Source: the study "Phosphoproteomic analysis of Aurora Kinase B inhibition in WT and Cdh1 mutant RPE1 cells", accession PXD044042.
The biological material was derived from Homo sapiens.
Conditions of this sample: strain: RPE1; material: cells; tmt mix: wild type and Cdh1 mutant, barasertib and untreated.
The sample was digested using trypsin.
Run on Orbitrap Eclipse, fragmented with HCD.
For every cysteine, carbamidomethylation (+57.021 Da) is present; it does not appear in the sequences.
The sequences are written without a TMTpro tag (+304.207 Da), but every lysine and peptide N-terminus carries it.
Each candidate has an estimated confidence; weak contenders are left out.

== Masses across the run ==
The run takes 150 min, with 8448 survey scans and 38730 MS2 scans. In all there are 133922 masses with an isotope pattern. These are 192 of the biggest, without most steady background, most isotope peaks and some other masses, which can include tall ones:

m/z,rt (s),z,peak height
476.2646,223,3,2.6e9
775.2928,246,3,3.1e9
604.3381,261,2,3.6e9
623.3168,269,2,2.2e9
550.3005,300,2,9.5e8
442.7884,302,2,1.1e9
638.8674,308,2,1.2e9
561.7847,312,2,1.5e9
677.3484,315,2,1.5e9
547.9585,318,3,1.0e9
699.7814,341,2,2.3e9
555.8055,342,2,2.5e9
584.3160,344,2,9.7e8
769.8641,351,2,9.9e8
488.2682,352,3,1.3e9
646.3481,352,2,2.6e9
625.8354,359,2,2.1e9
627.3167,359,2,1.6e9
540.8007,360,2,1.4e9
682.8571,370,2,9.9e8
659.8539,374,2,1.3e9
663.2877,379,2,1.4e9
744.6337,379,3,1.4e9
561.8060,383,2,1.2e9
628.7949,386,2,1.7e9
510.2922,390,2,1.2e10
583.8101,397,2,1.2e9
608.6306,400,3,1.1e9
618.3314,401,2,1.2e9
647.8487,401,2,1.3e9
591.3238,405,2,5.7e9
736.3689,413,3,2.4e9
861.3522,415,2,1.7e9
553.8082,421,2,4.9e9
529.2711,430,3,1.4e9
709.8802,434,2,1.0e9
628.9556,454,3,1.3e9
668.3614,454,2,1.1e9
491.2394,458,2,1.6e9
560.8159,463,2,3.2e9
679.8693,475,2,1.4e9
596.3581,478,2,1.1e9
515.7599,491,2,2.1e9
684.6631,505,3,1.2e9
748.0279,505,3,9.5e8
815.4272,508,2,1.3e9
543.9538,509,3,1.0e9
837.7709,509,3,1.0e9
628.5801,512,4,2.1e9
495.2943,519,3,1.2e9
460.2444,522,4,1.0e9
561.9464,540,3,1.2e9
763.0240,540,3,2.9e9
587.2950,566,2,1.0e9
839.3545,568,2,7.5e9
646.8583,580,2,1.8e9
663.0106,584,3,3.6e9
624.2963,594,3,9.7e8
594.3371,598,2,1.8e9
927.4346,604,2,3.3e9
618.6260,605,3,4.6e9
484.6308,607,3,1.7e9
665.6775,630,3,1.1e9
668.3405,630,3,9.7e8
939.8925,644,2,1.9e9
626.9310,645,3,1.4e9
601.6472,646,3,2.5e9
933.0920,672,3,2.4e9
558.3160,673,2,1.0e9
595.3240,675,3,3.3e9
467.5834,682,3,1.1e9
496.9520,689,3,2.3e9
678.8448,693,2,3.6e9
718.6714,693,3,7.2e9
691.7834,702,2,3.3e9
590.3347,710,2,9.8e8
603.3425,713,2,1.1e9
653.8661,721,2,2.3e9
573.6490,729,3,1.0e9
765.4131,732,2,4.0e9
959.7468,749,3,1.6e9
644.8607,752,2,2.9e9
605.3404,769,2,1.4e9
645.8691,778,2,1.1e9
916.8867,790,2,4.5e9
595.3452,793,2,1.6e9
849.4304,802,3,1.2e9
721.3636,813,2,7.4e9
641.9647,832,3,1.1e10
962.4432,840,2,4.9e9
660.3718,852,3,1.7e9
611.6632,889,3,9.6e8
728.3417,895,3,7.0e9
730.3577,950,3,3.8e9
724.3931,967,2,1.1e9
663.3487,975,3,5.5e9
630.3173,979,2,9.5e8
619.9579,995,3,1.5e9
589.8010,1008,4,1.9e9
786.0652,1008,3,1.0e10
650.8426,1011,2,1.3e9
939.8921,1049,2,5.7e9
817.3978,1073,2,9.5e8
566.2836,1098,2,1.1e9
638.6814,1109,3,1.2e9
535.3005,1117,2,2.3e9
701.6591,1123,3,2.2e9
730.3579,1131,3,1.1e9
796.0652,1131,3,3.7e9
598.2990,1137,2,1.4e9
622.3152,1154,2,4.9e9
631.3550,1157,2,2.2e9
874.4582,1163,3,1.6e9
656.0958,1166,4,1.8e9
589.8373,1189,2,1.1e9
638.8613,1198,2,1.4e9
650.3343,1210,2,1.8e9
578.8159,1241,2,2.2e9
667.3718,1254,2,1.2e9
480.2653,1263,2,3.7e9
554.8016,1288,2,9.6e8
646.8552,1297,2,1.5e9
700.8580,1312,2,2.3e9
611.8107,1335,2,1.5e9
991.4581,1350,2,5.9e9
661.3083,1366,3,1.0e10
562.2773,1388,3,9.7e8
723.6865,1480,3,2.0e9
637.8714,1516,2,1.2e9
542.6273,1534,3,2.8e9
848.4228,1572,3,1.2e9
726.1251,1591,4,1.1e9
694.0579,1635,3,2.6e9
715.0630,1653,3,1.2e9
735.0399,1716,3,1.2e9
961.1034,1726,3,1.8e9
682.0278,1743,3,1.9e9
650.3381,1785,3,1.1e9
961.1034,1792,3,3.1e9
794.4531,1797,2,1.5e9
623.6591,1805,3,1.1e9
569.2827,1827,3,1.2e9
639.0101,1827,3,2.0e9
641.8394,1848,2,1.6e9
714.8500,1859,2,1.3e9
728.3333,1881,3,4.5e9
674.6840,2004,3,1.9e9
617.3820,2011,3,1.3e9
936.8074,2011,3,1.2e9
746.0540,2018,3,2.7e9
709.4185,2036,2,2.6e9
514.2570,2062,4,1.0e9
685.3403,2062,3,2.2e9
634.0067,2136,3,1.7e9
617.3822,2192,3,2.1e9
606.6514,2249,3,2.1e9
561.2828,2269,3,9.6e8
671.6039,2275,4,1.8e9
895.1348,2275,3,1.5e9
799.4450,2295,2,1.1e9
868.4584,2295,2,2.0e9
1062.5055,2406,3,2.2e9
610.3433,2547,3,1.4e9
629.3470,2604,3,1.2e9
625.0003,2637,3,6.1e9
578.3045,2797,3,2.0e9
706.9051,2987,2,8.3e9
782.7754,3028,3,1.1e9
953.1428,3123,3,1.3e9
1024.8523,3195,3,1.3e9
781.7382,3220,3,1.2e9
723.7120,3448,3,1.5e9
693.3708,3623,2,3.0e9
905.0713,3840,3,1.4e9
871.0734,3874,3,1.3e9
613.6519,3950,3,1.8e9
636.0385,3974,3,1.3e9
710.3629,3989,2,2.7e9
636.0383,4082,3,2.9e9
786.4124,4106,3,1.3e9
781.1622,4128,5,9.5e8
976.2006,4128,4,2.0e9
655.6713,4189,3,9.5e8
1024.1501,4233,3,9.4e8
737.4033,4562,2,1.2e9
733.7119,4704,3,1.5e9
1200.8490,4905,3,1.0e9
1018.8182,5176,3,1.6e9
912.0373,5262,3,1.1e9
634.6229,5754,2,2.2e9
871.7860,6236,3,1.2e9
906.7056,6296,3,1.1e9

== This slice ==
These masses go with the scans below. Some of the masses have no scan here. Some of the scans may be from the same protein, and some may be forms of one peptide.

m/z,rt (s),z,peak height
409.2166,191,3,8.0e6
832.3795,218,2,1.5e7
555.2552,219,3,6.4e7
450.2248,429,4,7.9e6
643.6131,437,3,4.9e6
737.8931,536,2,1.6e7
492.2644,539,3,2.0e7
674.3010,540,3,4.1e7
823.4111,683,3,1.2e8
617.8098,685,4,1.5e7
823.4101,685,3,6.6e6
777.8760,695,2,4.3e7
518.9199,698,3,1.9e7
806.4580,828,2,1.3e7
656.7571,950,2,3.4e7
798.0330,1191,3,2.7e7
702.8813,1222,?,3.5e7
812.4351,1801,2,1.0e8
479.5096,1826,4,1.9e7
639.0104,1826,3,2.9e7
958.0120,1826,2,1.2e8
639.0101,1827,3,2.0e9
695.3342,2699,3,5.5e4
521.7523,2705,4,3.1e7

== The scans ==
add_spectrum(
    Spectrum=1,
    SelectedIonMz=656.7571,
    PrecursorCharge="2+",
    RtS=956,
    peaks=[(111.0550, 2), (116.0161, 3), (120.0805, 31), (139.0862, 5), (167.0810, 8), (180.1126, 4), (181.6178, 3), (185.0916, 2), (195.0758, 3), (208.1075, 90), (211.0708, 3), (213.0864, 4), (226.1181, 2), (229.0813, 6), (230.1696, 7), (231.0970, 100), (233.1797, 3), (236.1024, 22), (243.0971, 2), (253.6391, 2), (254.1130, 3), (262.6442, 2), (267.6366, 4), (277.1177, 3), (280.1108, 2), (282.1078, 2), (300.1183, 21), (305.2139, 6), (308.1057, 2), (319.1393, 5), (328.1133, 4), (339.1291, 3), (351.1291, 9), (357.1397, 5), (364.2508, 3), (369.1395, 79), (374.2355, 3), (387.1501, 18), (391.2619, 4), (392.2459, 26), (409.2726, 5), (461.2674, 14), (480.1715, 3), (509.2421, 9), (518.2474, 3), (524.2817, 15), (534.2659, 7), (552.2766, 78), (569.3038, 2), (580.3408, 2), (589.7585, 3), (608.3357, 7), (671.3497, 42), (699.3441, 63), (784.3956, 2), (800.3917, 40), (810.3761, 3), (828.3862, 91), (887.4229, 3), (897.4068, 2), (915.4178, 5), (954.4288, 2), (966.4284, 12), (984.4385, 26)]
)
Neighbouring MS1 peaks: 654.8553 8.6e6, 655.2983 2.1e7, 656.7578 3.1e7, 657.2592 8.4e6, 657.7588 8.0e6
What it could be:
#1 SCFESS[+79.9663]PD	0.99
Annotated peaks:
120.0805	imm F
213.0864	y2-H2O
231.0970	y2
277.1177	int FE
280.1108	int CF-CO
300.1183	y3-H3PO4
305.2139	whole tag
308.1057	int CF
364.2508	a1
387.1501	y4-H3PO4
392.2459	b1
524.2817	a2
534.2659	b2-H2O
552.2766	b2
671.3497	a3
699.3441	b3
800.3917	a4
810.3761	b4-H2O
828.3862	b4
887.4229	a5
897.4068	b5-H2O
915.4178	b5
984.4385	b6-H3PO4

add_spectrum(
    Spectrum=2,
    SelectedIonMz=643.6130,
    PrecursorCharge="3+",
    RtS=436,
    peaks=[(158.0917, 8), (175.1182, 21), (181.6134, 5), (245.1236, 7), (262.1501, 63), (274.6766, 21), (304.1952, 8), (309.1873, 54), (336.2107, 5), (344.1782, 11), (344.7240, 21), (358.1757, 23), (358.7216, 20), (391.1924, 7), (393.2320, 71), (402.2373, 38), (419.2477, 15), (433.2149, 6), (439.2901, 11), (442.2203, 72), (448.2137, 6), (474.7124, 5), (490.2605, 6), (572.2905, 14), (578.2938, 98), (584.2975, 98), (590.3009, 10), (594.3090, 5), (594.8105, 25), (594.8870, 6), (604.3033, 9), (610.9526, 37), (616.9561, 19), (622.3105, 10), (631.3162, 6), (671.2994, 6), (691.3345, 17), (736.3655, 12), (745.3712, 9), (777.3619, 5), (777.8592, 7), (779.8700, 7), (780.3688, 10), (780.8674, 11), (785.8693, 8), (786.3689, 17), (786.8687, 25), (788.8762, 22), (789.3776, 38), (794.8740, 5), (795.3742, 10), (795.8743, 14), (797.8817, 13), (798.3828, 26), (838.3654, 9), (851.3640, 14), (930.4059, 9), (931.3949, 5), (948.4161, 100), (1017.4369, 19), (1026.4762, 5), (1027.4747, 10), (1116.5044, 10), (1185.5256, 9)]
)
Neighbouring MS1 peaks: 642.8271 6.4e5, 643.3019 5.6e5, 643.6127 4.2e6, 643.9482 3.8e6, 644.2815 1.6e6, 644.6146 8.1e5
What it could be:
#1 SRS[+79.9663]VS[+79.9663]PCSNVESR	0.95
Annotated peaks:
158.0917	y1-NH3
175.1182	y1
245.1236	y2-NH3
262.1501	y2
274.6766	b2++
309.1873	b3-H3PO4++
358.1757	b3++
358.7216	b4-H3PO4++
391.1924	y3
442.2203	b5-H3PO4++
474.7124	y8++
490.2605	y4
604.3033	y5
610.9526	precursor-H3PO4+++
671.2994	b9-H3PO4++
691.3345	y6
851.3640	y7
930.4059	y8-H2O
931.3949	y8-NH3
948.4161	y8
1017.4369	y9-H3PO4
1116.5044	y10-H3PO4

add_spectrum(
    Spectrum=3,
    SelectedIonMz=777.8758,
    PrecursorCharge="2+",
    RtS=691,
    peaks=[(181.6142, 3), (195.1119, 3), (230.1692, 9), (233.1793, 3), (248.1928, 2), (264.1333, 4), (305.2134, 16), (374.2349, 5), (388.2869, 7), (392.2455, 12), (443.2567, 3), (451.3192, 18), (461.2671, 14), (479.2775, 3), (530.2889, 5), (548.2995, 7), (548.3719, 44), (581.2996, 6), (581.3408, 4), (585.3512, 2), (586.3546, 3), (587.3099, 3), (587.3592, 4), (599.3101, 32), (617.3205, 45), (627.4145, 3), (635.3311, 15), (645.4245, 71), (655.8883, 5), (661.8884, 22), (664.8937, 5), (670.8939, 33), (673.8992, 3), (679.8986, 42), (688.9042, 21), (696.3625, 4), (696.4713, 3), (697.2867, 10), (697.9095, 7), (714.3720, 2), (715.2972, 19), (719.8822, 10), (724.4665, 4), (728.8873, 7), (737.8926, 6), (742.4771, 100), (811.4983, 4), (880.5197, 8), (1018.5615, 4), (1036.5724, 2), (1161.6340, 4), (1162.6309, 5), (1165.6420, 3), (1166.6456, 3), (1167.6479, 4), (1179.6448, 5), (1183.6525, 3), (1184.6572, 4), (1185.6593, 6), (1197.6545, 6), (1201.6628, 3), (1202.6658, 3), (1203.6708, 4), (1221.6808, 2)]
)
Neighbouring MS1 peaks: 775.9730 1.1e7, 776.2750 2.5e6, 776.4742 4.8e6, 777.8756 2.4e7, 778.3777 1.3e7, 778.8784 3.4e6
What it could be:
#1 SSS[+79.9663]S[+79.9663]PPPK	0.95
#2 SS[+79.9663]SS[+79.9663]PPPK	0.05
The fragments leave the site open.
Annotated peaks (top candidate):
195.1119	int PP
305.2134	whole tag
392.2455	b1
451.3192	y1
461.2671	b2-H2O
479.2775	b2
548.2995	b3-H3PO4
548.3719	y2
627.4145	y3-H2O
645.4245	y3
715.2972	b4-H3PO4
724.4665	y4-H2O
728.8873	precursor-H3PO4++
742.4771	y4
811.4983	y5-H3PO4

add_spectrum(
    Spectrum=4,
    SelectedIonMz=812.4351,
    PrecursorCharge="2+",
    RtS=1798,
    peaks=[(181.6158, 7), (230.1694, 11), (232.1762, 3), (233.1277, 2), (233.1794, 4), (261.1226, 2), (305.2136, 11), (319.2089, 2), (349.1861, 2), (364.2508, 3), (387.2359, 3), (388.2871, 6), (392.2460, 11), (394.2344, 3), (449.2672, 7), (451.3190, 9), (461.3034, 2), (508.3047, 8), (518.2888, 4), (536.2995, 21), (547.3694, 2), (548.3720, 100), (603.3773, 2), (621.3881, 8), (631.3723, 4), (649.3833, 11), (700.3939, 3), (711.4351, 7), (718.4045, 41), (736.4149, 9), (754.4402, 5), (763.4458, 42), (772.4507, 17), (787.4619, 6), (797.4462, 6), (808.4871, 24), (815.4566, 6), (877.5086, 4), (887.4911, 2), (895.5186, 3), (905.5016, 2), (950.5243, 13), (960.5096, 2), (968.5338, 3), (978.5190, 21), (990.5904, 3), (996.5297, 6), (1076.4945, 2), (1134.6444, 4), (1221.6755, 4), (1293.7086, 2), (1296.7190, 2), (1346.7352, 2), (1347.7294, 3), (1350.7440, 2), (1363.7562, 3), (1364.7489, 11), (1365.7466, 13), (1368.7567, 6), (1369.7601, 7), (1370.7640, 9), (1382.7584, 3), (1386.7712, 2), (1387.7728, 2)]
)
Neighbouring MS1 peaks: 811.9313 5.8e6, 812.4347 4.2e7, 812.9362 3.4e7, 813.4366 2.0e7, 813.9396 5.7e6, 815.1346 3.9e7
What it could be:
#1 SGSIS[+79.9663]PYPK	0.99
Annotated peaks:
233.1277	int PY-CO
261.1226	int PY
305.2136	whole tag
364.2508	a1
392.2460	b1
449.2672	b2
451.3190	y1
508.3047	a3
518.2888	b3-H2O
536.2995	b3
548.3720	y2
621.3881	a4
631.3723	b4-H2O
649.3833	b4
711.4351	y3
718.4045	b5-H3PO4
763.4458	precursor-H3PO4++
808.4871	y4
815.4566	b6-H3PO4
877.5086	y5-H3PO4
978.5190	b7-H3PO4
990.5904	y6-H3PO4
1076.4945	b7
1134.6444	y8-H3PO4

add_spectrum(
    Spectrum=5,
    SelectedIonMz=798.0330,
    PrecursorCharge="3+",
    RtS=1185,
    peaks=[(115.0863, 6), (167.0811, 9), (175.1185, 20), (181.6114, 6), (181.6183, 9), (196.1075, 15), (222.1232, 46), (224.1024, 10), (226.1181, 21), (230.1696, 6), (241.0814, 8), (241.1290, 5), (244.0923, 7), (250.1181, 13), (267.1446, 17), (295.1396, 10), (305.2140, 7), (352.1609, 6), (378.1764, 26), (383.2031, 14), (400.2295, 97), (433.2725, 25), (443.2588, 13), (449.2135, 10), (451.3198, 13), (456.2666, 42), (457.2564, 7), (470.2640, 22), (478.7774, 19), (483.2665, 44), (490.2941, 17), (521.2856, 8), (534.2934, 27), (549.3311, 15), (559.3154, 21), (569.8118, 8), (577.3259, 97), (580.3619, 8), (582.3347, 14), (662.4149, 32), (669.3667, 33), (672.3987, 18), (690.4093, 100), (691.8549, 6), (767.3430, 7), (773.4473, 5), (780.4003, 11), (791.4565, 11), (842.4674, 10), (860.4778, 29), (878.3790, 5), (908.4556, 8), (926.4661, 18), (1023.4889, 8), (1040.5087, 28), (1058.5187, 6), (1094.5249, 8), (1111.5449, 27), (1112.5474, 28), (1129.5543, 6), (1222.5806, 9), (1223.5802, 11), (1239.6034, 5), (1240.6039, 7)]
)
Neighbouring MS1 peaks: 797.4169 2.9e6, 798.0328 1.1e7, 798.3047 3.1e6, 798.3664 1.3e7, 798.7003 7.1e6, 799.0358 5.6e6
What it could be:
#1 QGSITS[+79.9663]PQANEQSVT[+79.9663]PQR	0.98
Annotated peaks:
175.1185	y1
226.1181	int PQ
244.0923	int NE
305.2140	whole tag
383.2031	y3-NH3
400.2295	y3
433.2725	b1
483.2665	y4-H3PO4
490.2941	b2
549.3311	a3
559.3154	b3-H2O
577.3259	b3
582.3347	y5-H3PO4
662.4149	a4
669.3667	y6-H3PO4
672.3987	b4-H2O
690.4093	b4
767.3430	y6
773.4473	b5-H2O
791.4565	b5
860.4778	b6-H3PO4
878.3790	y7-NH3
926.4661	y8-H3PO4
1040.5087	y9-H3PO4
1111.5449	y10-H3PO4
1112.5474	y10-H3PO4 isotope
1239.6034	y11-H3PO4
1240.6039	y11-H3PO4 isotope

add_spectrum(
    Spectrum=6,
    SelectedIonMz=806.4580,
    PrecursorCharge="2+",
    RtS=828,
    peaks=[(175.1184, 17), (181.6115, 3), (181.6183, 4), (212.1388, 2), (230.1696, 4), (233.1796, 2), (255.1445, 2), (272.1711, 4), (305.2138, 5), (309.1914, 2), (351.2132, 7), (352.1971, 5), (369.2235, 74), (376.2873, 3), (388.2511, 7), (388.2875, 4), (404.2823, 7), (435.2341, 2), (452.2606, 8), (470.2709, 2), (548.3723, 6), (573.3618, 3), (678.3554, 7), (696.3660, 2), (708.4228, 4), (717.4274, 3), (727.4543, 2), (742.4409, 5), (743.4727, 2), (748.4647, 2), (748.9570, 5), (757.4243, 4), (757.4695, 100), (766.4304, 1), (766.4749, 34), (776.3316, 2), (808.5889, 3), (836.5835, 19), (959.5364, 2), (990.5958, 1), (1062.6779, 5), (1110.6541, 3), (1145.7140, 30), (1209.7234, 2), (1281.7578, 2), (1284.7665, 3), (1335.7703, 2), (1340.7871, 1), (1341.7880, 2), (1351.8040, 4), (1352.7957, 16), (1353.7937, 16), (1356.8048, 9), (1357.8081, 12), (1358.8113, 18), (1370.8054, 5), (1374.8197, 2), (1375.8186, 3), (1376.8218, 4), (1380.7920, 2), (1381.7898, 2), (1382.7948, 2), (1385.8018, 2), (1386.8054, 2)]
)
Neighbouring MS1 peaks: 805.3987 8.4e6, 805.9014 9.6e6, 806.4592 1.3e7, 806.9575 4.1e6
What it could be:
#1 VKPET[+79.9663]PPR	0.99
Annotated peaks:
175.1184	y1
255.1445	y2-NH3
272.1711	y2
305.2138	whole tag
351.2132	y3-H2O
352.1971	y3-NH3
369.2235	y3
376.2873	a1
404.2823	b1
452.2606	y4-H3PO4
573.3618	b5-H3PO4++
678.3554	y6-H3PO4
757.4695	precursor-H3PO4++
776.3316	y6
808.5889	a2
836.5835	b2
1062.6779	b4
1110.6541	y7-H3PO4
1145.7140	b5-H3PO4

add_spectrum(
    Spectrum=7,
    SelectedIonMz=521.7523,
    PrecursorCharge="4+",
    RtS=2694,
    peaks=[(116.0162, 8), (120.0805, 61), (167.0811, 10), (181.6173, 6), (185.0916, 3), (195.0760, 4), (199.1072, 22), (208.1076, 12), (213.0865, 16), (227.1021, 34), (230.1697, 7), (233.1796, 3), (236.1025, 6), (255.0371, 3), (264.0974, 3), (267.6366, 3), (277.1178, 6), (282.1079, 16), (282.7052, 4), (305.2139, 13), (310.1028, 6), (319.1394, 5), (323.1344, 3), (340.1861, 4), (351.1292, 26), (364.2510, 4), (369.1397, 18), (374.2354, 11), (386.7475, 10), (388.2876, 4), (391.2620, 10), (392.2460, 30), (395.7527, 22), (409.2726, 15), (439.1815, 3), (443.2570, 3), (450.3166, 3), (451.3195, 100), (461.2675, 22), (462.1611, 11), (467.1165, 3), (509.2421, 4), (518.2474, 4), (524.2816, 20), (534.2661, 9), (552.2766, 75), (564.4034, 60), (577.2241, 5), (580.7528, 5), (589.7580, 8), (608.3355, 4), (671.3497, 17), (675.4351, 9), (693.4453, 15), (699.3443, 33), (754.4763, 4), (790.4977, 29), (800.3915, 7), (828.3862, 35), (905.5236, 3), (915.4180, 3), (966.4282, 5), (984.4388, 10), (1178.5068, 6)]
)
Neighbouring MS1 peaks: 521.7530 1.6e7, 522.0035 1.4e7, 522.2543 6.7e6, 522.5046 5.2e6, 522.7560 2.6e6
Against scan 1, this peptide measures about 771.48 Da heavier. Recurring here: scan 1's b1, b2, b3, b4 and b5.
What it could be:
#1 SCFESS[+79.9663]PDPELK	0.98
Annotated peaks:
120.0805	imm F
185.0916	int PD-CO
199.1072	int PE-CO
213.0865	int PD
227.1021	int PE
255.0371	int SS[+79.9663]
277.1178	int FE
282.7052	y2++
305.2139	whole tag
340.1861	int PEL
364.2510	a1
386.7475	y4-H2O++
392.2460	b1
395.7527	y4++
439.1815	int PDPE
451.3195	y1
467.1165	int SS[+79.9663]PD
524.2816	a2
534.2661	b2-H2O
552.2766	b2
564.4034	y2
671.3497	a3
675.4351	y3-H2O
693.4453	y3
699.3443	b3
790.4977	y4
800.3915	a4
828.3862	b4
905.5236	y5
915.4180	b5
984.4388	b6-H3PO4

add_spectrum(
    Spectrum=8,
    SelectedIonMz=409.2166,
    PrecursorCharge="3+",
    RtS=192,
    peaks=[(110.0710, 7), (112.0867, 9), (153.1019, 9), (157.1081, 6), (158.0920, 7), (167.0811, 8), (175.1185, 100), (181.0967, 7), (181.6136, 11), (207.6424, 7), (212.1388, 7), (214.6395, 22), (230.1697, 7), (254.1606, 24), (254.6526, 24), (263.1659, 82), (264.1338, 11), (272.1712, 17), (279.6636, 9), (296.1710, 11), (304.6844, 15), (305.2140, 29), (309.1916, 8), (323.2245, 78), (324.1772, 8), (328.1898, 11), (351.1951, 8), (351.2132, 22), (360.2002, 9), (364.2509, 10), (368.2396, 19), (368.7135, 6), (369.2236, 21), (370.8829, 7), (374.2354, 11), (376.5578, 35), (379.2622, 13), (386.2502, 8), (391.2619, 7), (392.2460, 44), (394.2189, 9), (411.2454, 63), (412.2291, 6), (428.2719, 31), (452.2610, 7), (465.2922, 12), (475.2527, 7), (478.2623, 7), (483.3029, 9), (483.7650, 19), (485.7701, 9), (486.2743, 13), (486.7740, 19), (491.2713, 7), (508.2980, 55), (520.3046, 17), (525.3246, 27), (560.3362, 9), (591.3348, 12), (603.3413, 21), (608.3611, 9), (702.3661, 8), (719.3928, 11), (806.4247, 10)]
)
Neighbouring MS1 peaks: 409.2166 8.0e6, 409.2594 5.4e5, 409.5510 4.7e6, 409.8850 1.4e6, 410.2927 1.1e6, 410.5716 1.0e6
What it could be:
#1 SQT[+79.9663]PPRR	0.99
Annotated peaks:
112.0867	imm R-NH3
157.1081	y1-H2O
158.0920	y1-NH3
175.1185	y1
214.6395	y3++
254.1606	int PR
254.6526	y4-NH3++
263.1659	y4++
304.6844	y5-H3PO4++
305.2140	whole tag
351.2132	int PPR
364.2509	a1
368.7135	y6-H3PO4++
376.5578	precursor-H3PO4+++
392.2460	b1
411.2454	y3-NH3
428.2719	y3
508.2980	y4-NH3
520.3046	b2
525.3246	y4
603.3413	b3-H3PO4
608.3611	y5-H3PO4

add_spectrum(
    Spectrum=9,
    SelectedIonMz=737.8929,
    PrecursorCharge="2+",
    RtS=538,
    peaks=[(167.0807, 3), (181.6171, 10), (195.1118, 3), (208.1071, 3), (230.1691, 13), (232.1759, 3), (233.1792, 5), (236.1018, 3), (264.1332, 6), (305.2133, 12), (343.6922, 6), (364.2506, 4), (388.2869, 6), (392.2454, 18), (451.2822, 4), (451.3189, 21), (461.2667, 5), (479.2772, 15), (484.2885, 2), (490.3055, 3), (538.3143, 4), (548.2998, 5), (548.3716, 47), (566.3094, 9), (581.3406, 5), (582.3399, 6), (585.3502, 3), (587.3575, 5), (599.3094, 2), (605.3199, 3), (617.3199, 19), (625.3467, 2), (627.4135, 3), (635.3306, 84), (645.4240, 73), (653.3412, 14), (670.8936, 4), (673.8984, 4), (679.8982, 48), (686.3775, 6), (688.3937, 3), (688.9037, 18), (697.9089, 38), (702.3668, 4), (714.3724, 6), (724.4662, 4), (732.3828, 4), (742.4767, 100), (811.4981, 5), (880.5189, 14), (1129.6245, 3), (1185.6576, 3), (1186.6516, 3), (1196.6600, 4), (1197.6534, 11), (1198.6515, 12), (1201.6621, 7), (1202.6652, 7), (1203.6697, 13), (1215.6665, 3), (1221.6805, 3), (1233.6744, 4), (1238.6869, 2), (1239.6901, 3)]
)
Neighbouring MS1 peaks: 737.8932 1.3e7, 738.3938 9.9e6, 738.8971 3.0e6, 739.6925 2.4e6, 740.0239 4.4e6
Against scan 3, this peptide measures about 79.97 Da lighter. Recurring here: scan 3's b1, b2, y1, y2, y3 and y4.
What it could be:
#1 SSSS[+79.9663]PPPK	0.99
Annotated peaks:
195.1118	int PP
305.2133	whole tag
364.2506	a1
392.2454	b1
451.2822	a2
451.3189	y1
461.2667	b2-H2O
479.2772	b2
538.3143	a3
548.2998	b3-H2O
548.3716	y2
566.3094	b3
627.4135	y3-H2O
635.3306	b4-H3PO4
645.4240	y3
688.9037	precursor-H3PO4++
724.4662	y4-H2O
732.3828	b5-H3PO4
742.4767	y4
811.4981	y5-H3PO4

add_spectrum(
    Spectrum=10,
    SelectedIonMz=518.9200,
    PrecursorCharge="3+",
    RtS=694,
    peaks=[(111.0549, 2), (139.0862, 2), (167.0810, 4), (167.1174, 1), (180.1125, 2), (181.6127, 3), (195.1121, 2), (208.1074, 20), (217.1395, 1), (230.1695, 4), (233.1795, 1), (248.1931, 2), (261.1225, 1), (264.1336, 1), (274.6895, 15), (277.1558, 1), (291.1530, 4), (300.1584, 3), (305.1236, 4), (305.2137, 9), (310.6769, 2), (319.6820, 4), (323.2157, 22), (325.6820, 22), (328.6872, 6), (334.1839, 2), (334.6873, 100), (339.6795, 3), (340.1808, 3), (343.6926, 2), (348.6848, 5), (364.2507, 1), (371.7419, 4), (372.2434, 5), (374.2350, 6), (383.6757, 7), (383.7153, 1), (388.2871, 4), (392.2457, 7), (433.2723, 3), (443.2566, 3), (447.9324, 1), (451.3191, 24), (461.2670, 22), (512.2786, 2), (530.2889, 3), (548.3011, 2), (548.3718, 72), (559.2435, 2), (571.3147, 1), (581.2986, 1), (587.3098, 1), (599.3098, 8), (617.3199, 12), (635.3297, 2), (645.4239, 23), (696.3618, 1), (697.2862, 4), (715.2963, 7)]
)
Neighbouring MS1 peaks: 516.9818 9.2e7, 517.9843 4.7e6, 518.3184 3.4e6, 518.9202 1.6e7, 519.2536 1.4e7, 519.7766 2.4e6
Same neutral mass as scan 3, at another charge and at about the same time. A modification may sit on another residue here, which would move the fragments between the two sites. Shared peaks include that scan's b1, y1, y2 and y3.
What it could be:
#1 SS[+79.9663]SS[+79.9663]PPPK	0.80
#2 SSS[+79.9663]S[+79.9663]PPPK	0.05
#3 S[+79.9663]SSS[+79.9663]PPPK	0.05
The fragments leave the site open.
Annotated peaks (top candidate):
167.1174	int PP-CO
195.1121	int PP
274.6895	y2++
305.2137	whole tag
323.2157	y3++
364.2507	a1
371.7419	y4++
392.2457	b1
451.3191	y1
461.2670	b2-H3PO4
548.3011	b3-H3PO4
548.3718	y2
559.2435	b2
645.4239	y3
715.2963	b4-H3PO4

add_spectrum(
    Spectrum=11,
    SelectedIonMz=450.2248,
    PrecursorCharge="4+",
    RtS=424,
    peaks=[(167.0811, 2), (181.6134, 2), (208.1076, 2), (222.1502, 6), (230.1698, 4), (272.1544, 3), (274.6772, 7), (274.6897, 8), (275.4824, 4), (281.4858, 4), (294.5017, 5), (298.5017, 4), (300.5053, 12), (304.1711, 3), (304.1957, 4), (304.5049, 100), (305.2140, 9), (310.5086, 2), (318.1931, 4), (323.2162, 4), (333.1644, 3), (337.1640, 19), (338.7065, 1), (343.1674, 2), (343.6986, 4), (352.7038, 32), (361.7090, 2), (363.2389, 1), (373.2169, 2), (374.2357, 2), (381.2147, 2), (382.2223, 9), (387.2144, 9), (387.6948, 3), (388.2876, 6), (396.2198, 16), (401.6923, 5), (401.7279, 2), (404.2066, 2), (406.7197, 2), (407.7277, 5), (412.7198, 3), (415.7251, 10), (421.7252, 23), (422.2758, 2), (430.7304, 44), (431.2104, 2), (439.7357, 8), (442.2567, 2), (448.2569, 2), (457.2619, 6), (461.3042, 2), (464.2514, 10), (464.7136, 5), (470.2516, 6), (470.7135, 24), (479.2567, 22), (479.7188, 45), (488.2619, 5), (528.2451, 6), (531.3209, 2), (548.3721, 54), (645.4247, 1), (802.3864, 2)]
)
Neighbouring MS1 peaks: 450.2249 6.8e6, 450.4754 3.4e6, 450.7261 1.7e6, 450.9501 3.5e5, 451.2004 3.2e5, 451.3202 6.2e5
What it could be:
#1 SRSS[+79.9663]SS[+79.9663]PPPK	0.80
#2 SRS[+79.9663]SSS[+79.9663]PPPK	0.10
The fragments leave the site open.
Annotated peaks (top candidate):
274.6772	b2++
274.6897	y2++
305.2140	whole tag
318.1931	b3++
323.2162	y3++
352.7038	b4-H3PO4++
396.2198	b5-H3PO4++
401.6923	b4++
479.7188	b6-H3PO4++
528.2451	b7-H3PO4++
531.3209	b2-NH3
548.3721	y2
645.4247	y3

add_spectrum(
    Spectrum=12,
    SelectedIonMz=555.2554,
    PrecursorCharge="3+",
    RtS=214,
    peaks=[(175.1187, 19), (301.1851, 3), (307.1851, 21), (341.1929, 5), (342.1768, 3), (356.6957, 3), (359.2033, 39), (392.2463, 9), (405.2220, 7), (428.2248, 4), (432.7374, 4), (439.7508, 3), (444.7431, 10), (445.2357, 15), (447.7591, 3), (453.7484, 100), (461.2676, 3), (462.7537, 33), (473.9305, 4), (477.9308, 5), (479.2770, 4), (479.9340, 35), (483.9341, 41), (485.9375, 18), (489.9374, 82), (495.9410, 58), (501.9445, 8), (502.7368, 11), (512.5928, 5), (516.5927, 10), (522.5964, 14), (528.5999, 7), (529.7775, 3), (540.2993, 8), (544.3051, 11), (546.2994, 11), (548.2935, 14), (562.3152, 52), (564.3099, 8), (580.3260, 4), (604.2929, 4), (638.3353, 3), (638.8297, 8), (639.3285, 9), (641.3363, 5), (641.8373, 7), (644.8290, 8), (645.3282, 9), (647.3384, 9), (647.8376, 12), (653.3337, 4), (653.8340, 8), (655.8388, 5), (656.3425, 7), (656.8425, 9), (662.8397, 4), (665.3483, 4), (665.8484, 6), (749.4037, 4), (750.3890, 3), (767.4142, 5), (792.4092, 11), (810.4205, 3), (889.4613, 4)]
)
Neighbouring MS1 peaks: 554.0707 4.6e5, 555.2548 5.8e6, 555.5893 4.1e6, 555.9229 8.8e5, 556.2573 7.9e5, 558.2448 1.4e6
What it could be:
#1 SST[+79.9663]PPRQS[+79.9663]PSR	0.98
Annotated peaks:
175.1187	y1
341.1929	y3-H2O
342.1768	y3-NH3
356.6957	y6-H3PO4++
359.2033	y3
392.2463	b1
405.2220	y7-H3PO4++
428.2248	y4-H3PO4
453.7484	y8-H3PO4++
461.2676	b2-H2O
479.2770	b2
502.7368	y8++
522.5964	precursor-H3PO4+++
562.3152	b3-H3PO4
604.2929	b8-H3PO4++

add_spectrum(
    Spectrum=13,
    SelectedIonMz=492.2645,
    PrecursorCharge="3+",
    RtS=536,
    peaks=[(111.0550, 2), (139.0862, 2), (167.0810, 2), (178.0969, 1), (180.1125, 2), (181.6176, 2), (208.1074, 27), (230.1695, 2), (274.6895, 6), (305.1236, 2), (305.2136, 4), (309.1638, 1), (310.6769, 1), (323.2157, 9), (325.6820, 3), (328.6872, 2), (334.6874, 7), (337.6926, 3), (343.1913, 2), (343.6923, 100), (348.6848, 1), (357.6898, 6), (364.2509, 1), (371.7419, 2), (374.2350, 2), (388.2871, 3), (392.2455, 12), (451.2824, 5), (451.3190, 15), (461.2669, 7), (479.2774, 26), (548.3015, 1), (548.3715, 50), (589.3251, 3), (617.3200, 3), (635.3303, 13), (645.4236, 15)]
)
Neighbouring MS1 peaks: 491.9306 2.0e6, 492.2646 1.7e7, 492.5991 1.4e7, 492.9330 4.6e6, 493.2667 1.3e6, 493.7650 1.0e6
The same neutral mass as scan 9, in a different charge state and at about the same time. Shared peaks include scan 9's b1, b2, y1, y2 and y3.
What it could be:
#1 SSSS[+79.9663]PPPK	0.80
#2 SSS[+79.9663]SPPPK	0.20
The fragments leave the site open.
Annotated peaks (top candidate):
274.6895	y2++
305.2136	whole tag
323.2157	y3++
364.2509	a1
371.7419	y4++
392.2455	b1
451.2824	a2
451.3190	y1
461.2669	b2-H2O
479.2774	b2
548.3015	b3-H2O
548.3715	y2
635.3303	b4-H3PO4
645.4236	y3

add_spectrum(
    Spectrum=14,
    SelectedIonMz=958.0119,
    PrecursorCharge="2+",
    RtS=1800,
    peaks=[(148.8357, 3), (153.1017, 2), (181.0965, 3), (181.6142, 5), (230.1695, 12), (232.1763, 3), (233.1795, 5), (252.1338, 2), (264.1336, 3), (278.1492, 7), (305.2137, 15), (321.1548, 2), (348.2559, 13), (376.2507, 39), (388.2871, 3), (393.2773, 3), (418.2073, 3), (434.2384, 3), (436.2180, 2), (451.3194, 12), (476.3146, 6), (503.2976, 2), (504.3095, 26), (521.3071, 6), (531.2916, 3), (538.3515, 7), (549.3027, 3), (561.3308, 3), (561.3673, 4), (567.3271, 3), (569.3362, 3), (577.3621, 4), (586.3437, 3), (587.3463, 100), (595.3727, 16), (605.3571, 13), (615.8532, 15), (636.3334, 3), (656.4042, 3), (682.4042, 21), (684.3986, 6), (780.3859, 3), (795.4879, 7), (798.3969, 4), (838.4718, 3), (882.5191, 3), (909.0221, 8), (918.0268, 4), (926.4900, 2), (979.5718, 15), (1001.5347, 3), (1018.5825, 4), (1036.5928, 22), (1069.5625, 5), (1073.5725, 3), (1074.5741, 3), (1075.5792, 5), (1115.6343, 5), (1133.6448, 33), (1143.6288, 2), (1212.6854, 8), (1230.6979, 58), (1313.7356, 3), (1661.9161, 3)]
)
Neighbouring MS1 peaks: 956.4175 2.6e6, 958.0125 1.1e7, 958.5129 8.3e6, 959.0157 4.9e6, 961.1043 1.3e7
What it could be:
#1 AQT[+79.9663]PPGPSLSGSK	0.99
Annotated peaks:
252.1338	int PPG
305.2137	whole tag
348.2559	a1
376.2507	b1
436.2180	int PPGPS
451.3194	y1
476.3146	a2
504.3095	b2
538.3515	y2
549.3027	int PPGPSL
567.3271	y9++
577.3621	y3-H2O
587.3463	b3-H3PO4
595.3727	y3
615.8532	y10++
682.4042	y4
684.3986	b4-H3PO4
795.4879	y5
838.4718	b6-H3PO4
882.5191	y6
909.0221	precursor-H3PO4++
979.5718	y7
1018.5825	y8-H2O
1036.5928	y8
1115.6343	y9-H2O
1133.6448	y9
1212.6854	y10-H2O
1230.6979	y10
1313.7356	y11-H3PO4

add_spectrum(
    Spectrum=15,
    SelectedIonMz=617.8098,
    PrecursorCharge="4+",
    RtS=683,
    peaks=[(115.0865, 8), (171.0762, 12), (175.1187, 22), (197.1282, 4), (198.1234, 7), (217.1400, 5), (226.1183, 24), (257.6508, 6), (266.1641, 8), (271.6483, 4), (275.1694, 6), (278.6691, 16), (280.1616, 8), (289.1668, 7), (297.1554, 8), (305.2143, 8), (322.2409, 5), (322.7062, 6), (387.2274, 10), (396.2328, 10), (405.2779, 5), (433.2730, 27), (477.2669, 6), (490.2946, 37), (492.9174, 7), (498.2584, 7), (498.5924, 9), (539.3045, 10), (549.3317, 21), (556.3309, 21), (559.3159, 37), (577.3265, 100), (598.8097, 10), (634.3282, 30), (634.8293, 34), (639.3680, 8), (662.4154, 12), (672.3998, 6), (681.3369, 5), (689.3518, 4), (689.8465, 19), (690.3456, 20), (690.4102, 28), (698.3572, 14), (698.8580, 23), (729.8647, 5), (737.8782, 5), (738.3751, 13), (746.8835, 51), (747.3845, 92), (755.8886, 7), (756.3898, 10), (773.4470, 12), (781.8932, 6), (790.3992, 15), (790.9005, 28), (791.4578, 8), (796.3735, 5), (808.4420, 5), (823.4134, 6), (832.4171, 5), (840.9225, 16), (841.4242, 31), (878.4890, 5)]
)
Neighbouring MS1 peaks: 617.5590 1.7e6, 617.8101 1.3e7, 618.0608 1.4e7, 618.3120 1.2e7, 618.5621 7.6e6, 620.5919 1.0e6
Against scan 5, the neutral mass is about 76.13 Da heavier. Recurring here: scan 5's b1, b2, b3, b4, b5 and y1.
What it could be:
#1 QGSITSPQANEQSVT[+79.9663]PQRR	0.90
#2 QGSITSPQANEQS[+79.9663]VTPQRR	0.05
The fragments leave the site open.
Annotated peaks (top candidate):
175.1187	y1
198.1234	int PQ-CO
226.1183	int PQ
278.6691	y4++
297.1554	int PQA
305.2143	whole tag
405.2779	a1
433.2730	b1
477.2669	y8-H3PO4++
490.2946	b2
539.3045	y4-NH3
549.3317	a3
556.3309	y4
559.3159	b3-H2O
577.3265	b3
598.8097	y10-H3PO4++
634.3282	y11-H3PO4++
634.8293	y11-H3PO4++ isotope
639.3680	y5-H3PO4
662.4154	a4
672.3998	b4-H2O
690.4102	b4
698.3572	y12-H3PO4++
698.8580	y12-H3PO4++ isotope
746.8835	y13-H3PO4++
773.4470	b5-H2O
790.3992	y14-H3PO4++
790.9005	y14-H3PO4++ isotope
791.4578	b5
823.4134	precursor+++
840.9225	y15-H3PO4++
841.4242	y15-H3PO4++ isotope
878.4890	b6

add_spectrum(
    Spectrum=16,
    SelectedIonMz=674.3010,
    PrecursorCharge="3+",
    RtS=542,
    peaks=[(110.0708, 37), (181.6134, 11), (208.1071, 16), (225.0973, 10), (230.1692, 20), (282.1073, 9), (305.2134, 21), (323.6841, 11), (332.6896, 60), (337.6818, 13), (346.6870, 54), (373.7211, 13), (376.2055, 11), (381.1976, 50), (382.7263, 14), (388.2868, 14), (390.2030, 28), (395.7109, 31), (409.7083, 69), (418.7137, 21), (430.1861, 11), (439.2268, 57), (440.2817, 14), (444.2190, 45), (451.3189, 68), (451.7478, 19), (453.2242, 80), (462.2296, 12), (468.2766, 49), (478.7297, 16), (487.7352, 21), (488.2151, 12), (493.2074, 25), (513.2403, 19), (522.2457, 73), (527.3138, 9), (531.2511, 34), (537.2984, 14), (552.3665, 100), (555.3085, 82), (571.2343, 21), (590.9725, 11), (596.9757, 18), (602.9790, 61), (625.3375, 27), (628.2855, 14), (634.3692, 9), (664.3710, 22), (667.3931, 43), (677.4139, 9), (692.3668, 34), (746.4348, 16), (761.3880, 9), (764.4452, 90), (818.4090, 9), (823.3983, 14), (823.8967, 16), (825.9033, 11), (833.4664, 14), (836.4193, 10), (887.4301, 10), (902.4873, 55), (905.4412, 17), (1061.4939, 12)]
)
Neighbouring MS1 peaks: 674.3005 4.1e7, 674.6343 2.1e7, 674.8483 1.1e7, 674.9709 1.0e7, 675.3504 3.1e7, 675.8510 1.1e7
What it could be:
#1 YSHSGS[+79.9663]SS[+79.9663]PDTK	0.35
#2 YSHS[+79.9663]GSSS[+79.9663]PDTK	0.30
#3 YSHSGSS[+79.9663]S[+79.9663]PDTK	0.25
The fragments leave the site open.
Annotated peaks (top candidate):
110.0708	imm H
225.0973	int SH
305.2134	whole tag
337.6818	b3-H2O++
346.6870	b3++
373.7211	y4-H2O++
381.1976	b4-H2O++
382.7263	y4++
390.2030	b4++
409.7083	b5-H2O++
418.7137	b5++
440.2817	a1
451.3189	y1
453.2242	b6-H3PO4++
468.2766	b1
493.2074	b6-H2O++
527.3138	a2
537.2984	b2-H2O
552.3665	y2
555.3085	b2
664.3710	a3
667.3931	y3
692.3668	b3
746.4348	y4-H2O
761.3880	b4-H2O
764.4452	y4
818.4090	b5-H2O
833.4664	y5-H3PO4
836.4193	b5
905.4412	b6-H3PO4

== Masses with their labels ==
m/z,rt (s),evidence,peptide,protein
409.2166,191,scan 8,SQT[+79.9663]PPRR,SRRM2
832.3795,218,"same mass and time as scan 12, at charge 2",SST[+79.9663]PPRQS[+79.9663]PSR,SRRM2
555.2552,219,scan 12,SST[+79.9663]PPRQS[+79.9663]PSR,SRRM2
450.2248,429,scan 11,SRSS[+79.9663]SS[+79.9663]PPPK (site uncertain),SRRM2
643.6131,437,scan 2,SRS[+79.9663]VS[+79.9663]PCSNVESR,SRRM2
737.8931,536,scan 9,SSSS[+79.9663]PPPK,SRRM2
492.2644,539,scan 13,SSSS[+79.9663]PPPK (site uncertain),SRRM2
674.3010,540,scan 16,YSHSGS[+79.9663]SS[+79.9663]PDTK (site uncertain),SRRM2
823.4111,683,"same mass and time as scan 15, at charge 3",QGSITSPQANEQSVT[+79.9663]PQRR (site uncertain),SRRM2
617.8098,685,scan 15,QGSITSPQANEQSVT[+79.9663]PQRR (site uncertain),SRRM2
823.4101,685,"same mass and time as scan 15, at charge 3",QGSITSPQANEQSVT[+79.9663]PQRR (site uncertain),SRRM2
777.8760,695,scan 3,SSS[+79.9663]S[+79.9663]PPPK (site uncertain),SRRM2
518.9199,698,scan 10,SS[+79.9663]SS[+79.9663]PPPK (site uncertain),SRRM2
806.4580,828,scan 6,VKPET[+79.9663]PPR,SRRM2
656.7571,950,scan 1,SCFESS[+79.9663]PD,SRRM2
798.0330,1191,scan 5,QGSITS[+79.9663]PQANEQSVT[+79.9663]PQR,SRRM2
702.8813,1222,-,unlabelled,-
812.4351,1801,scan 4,SGSIS[+79.9663]PYPK,SRRM2
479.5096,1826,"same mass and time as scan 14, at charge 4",AQT[+79.9663]PPGPSLSGSK,SRRM2
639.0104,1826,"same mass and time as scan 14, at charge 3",AQT[+79.9663]PPGPSLSGSK,SRRM2
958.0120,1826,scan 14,AQT[+79.9663]PPGPSLSGSK,SRRM2
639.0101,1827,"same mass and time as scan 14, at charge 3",AQT[+79.9663]PPGPSLSGSK,SRRM2
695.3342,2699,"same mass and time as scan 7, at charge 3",SCFESS[+79.9663]PDPELK,SRRM2
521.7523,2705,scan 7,SCFESS[+79.9663]PDPELK,SRRM2

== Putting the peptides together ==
- Scans 1, 2, 3, 4, 5, 6, 7, 8, 9, 10, 11, 12, 13, 14, 15 and 16: 13 peptides of Serine/arginine repetitive matrix protein 2 (SRRM2, Q9UQ35). These scans cover residues 790-796, 815-824, 852-882, 901-911, 950-962, 967-986, 990-998 and 1001-1013 of its 2752 residues.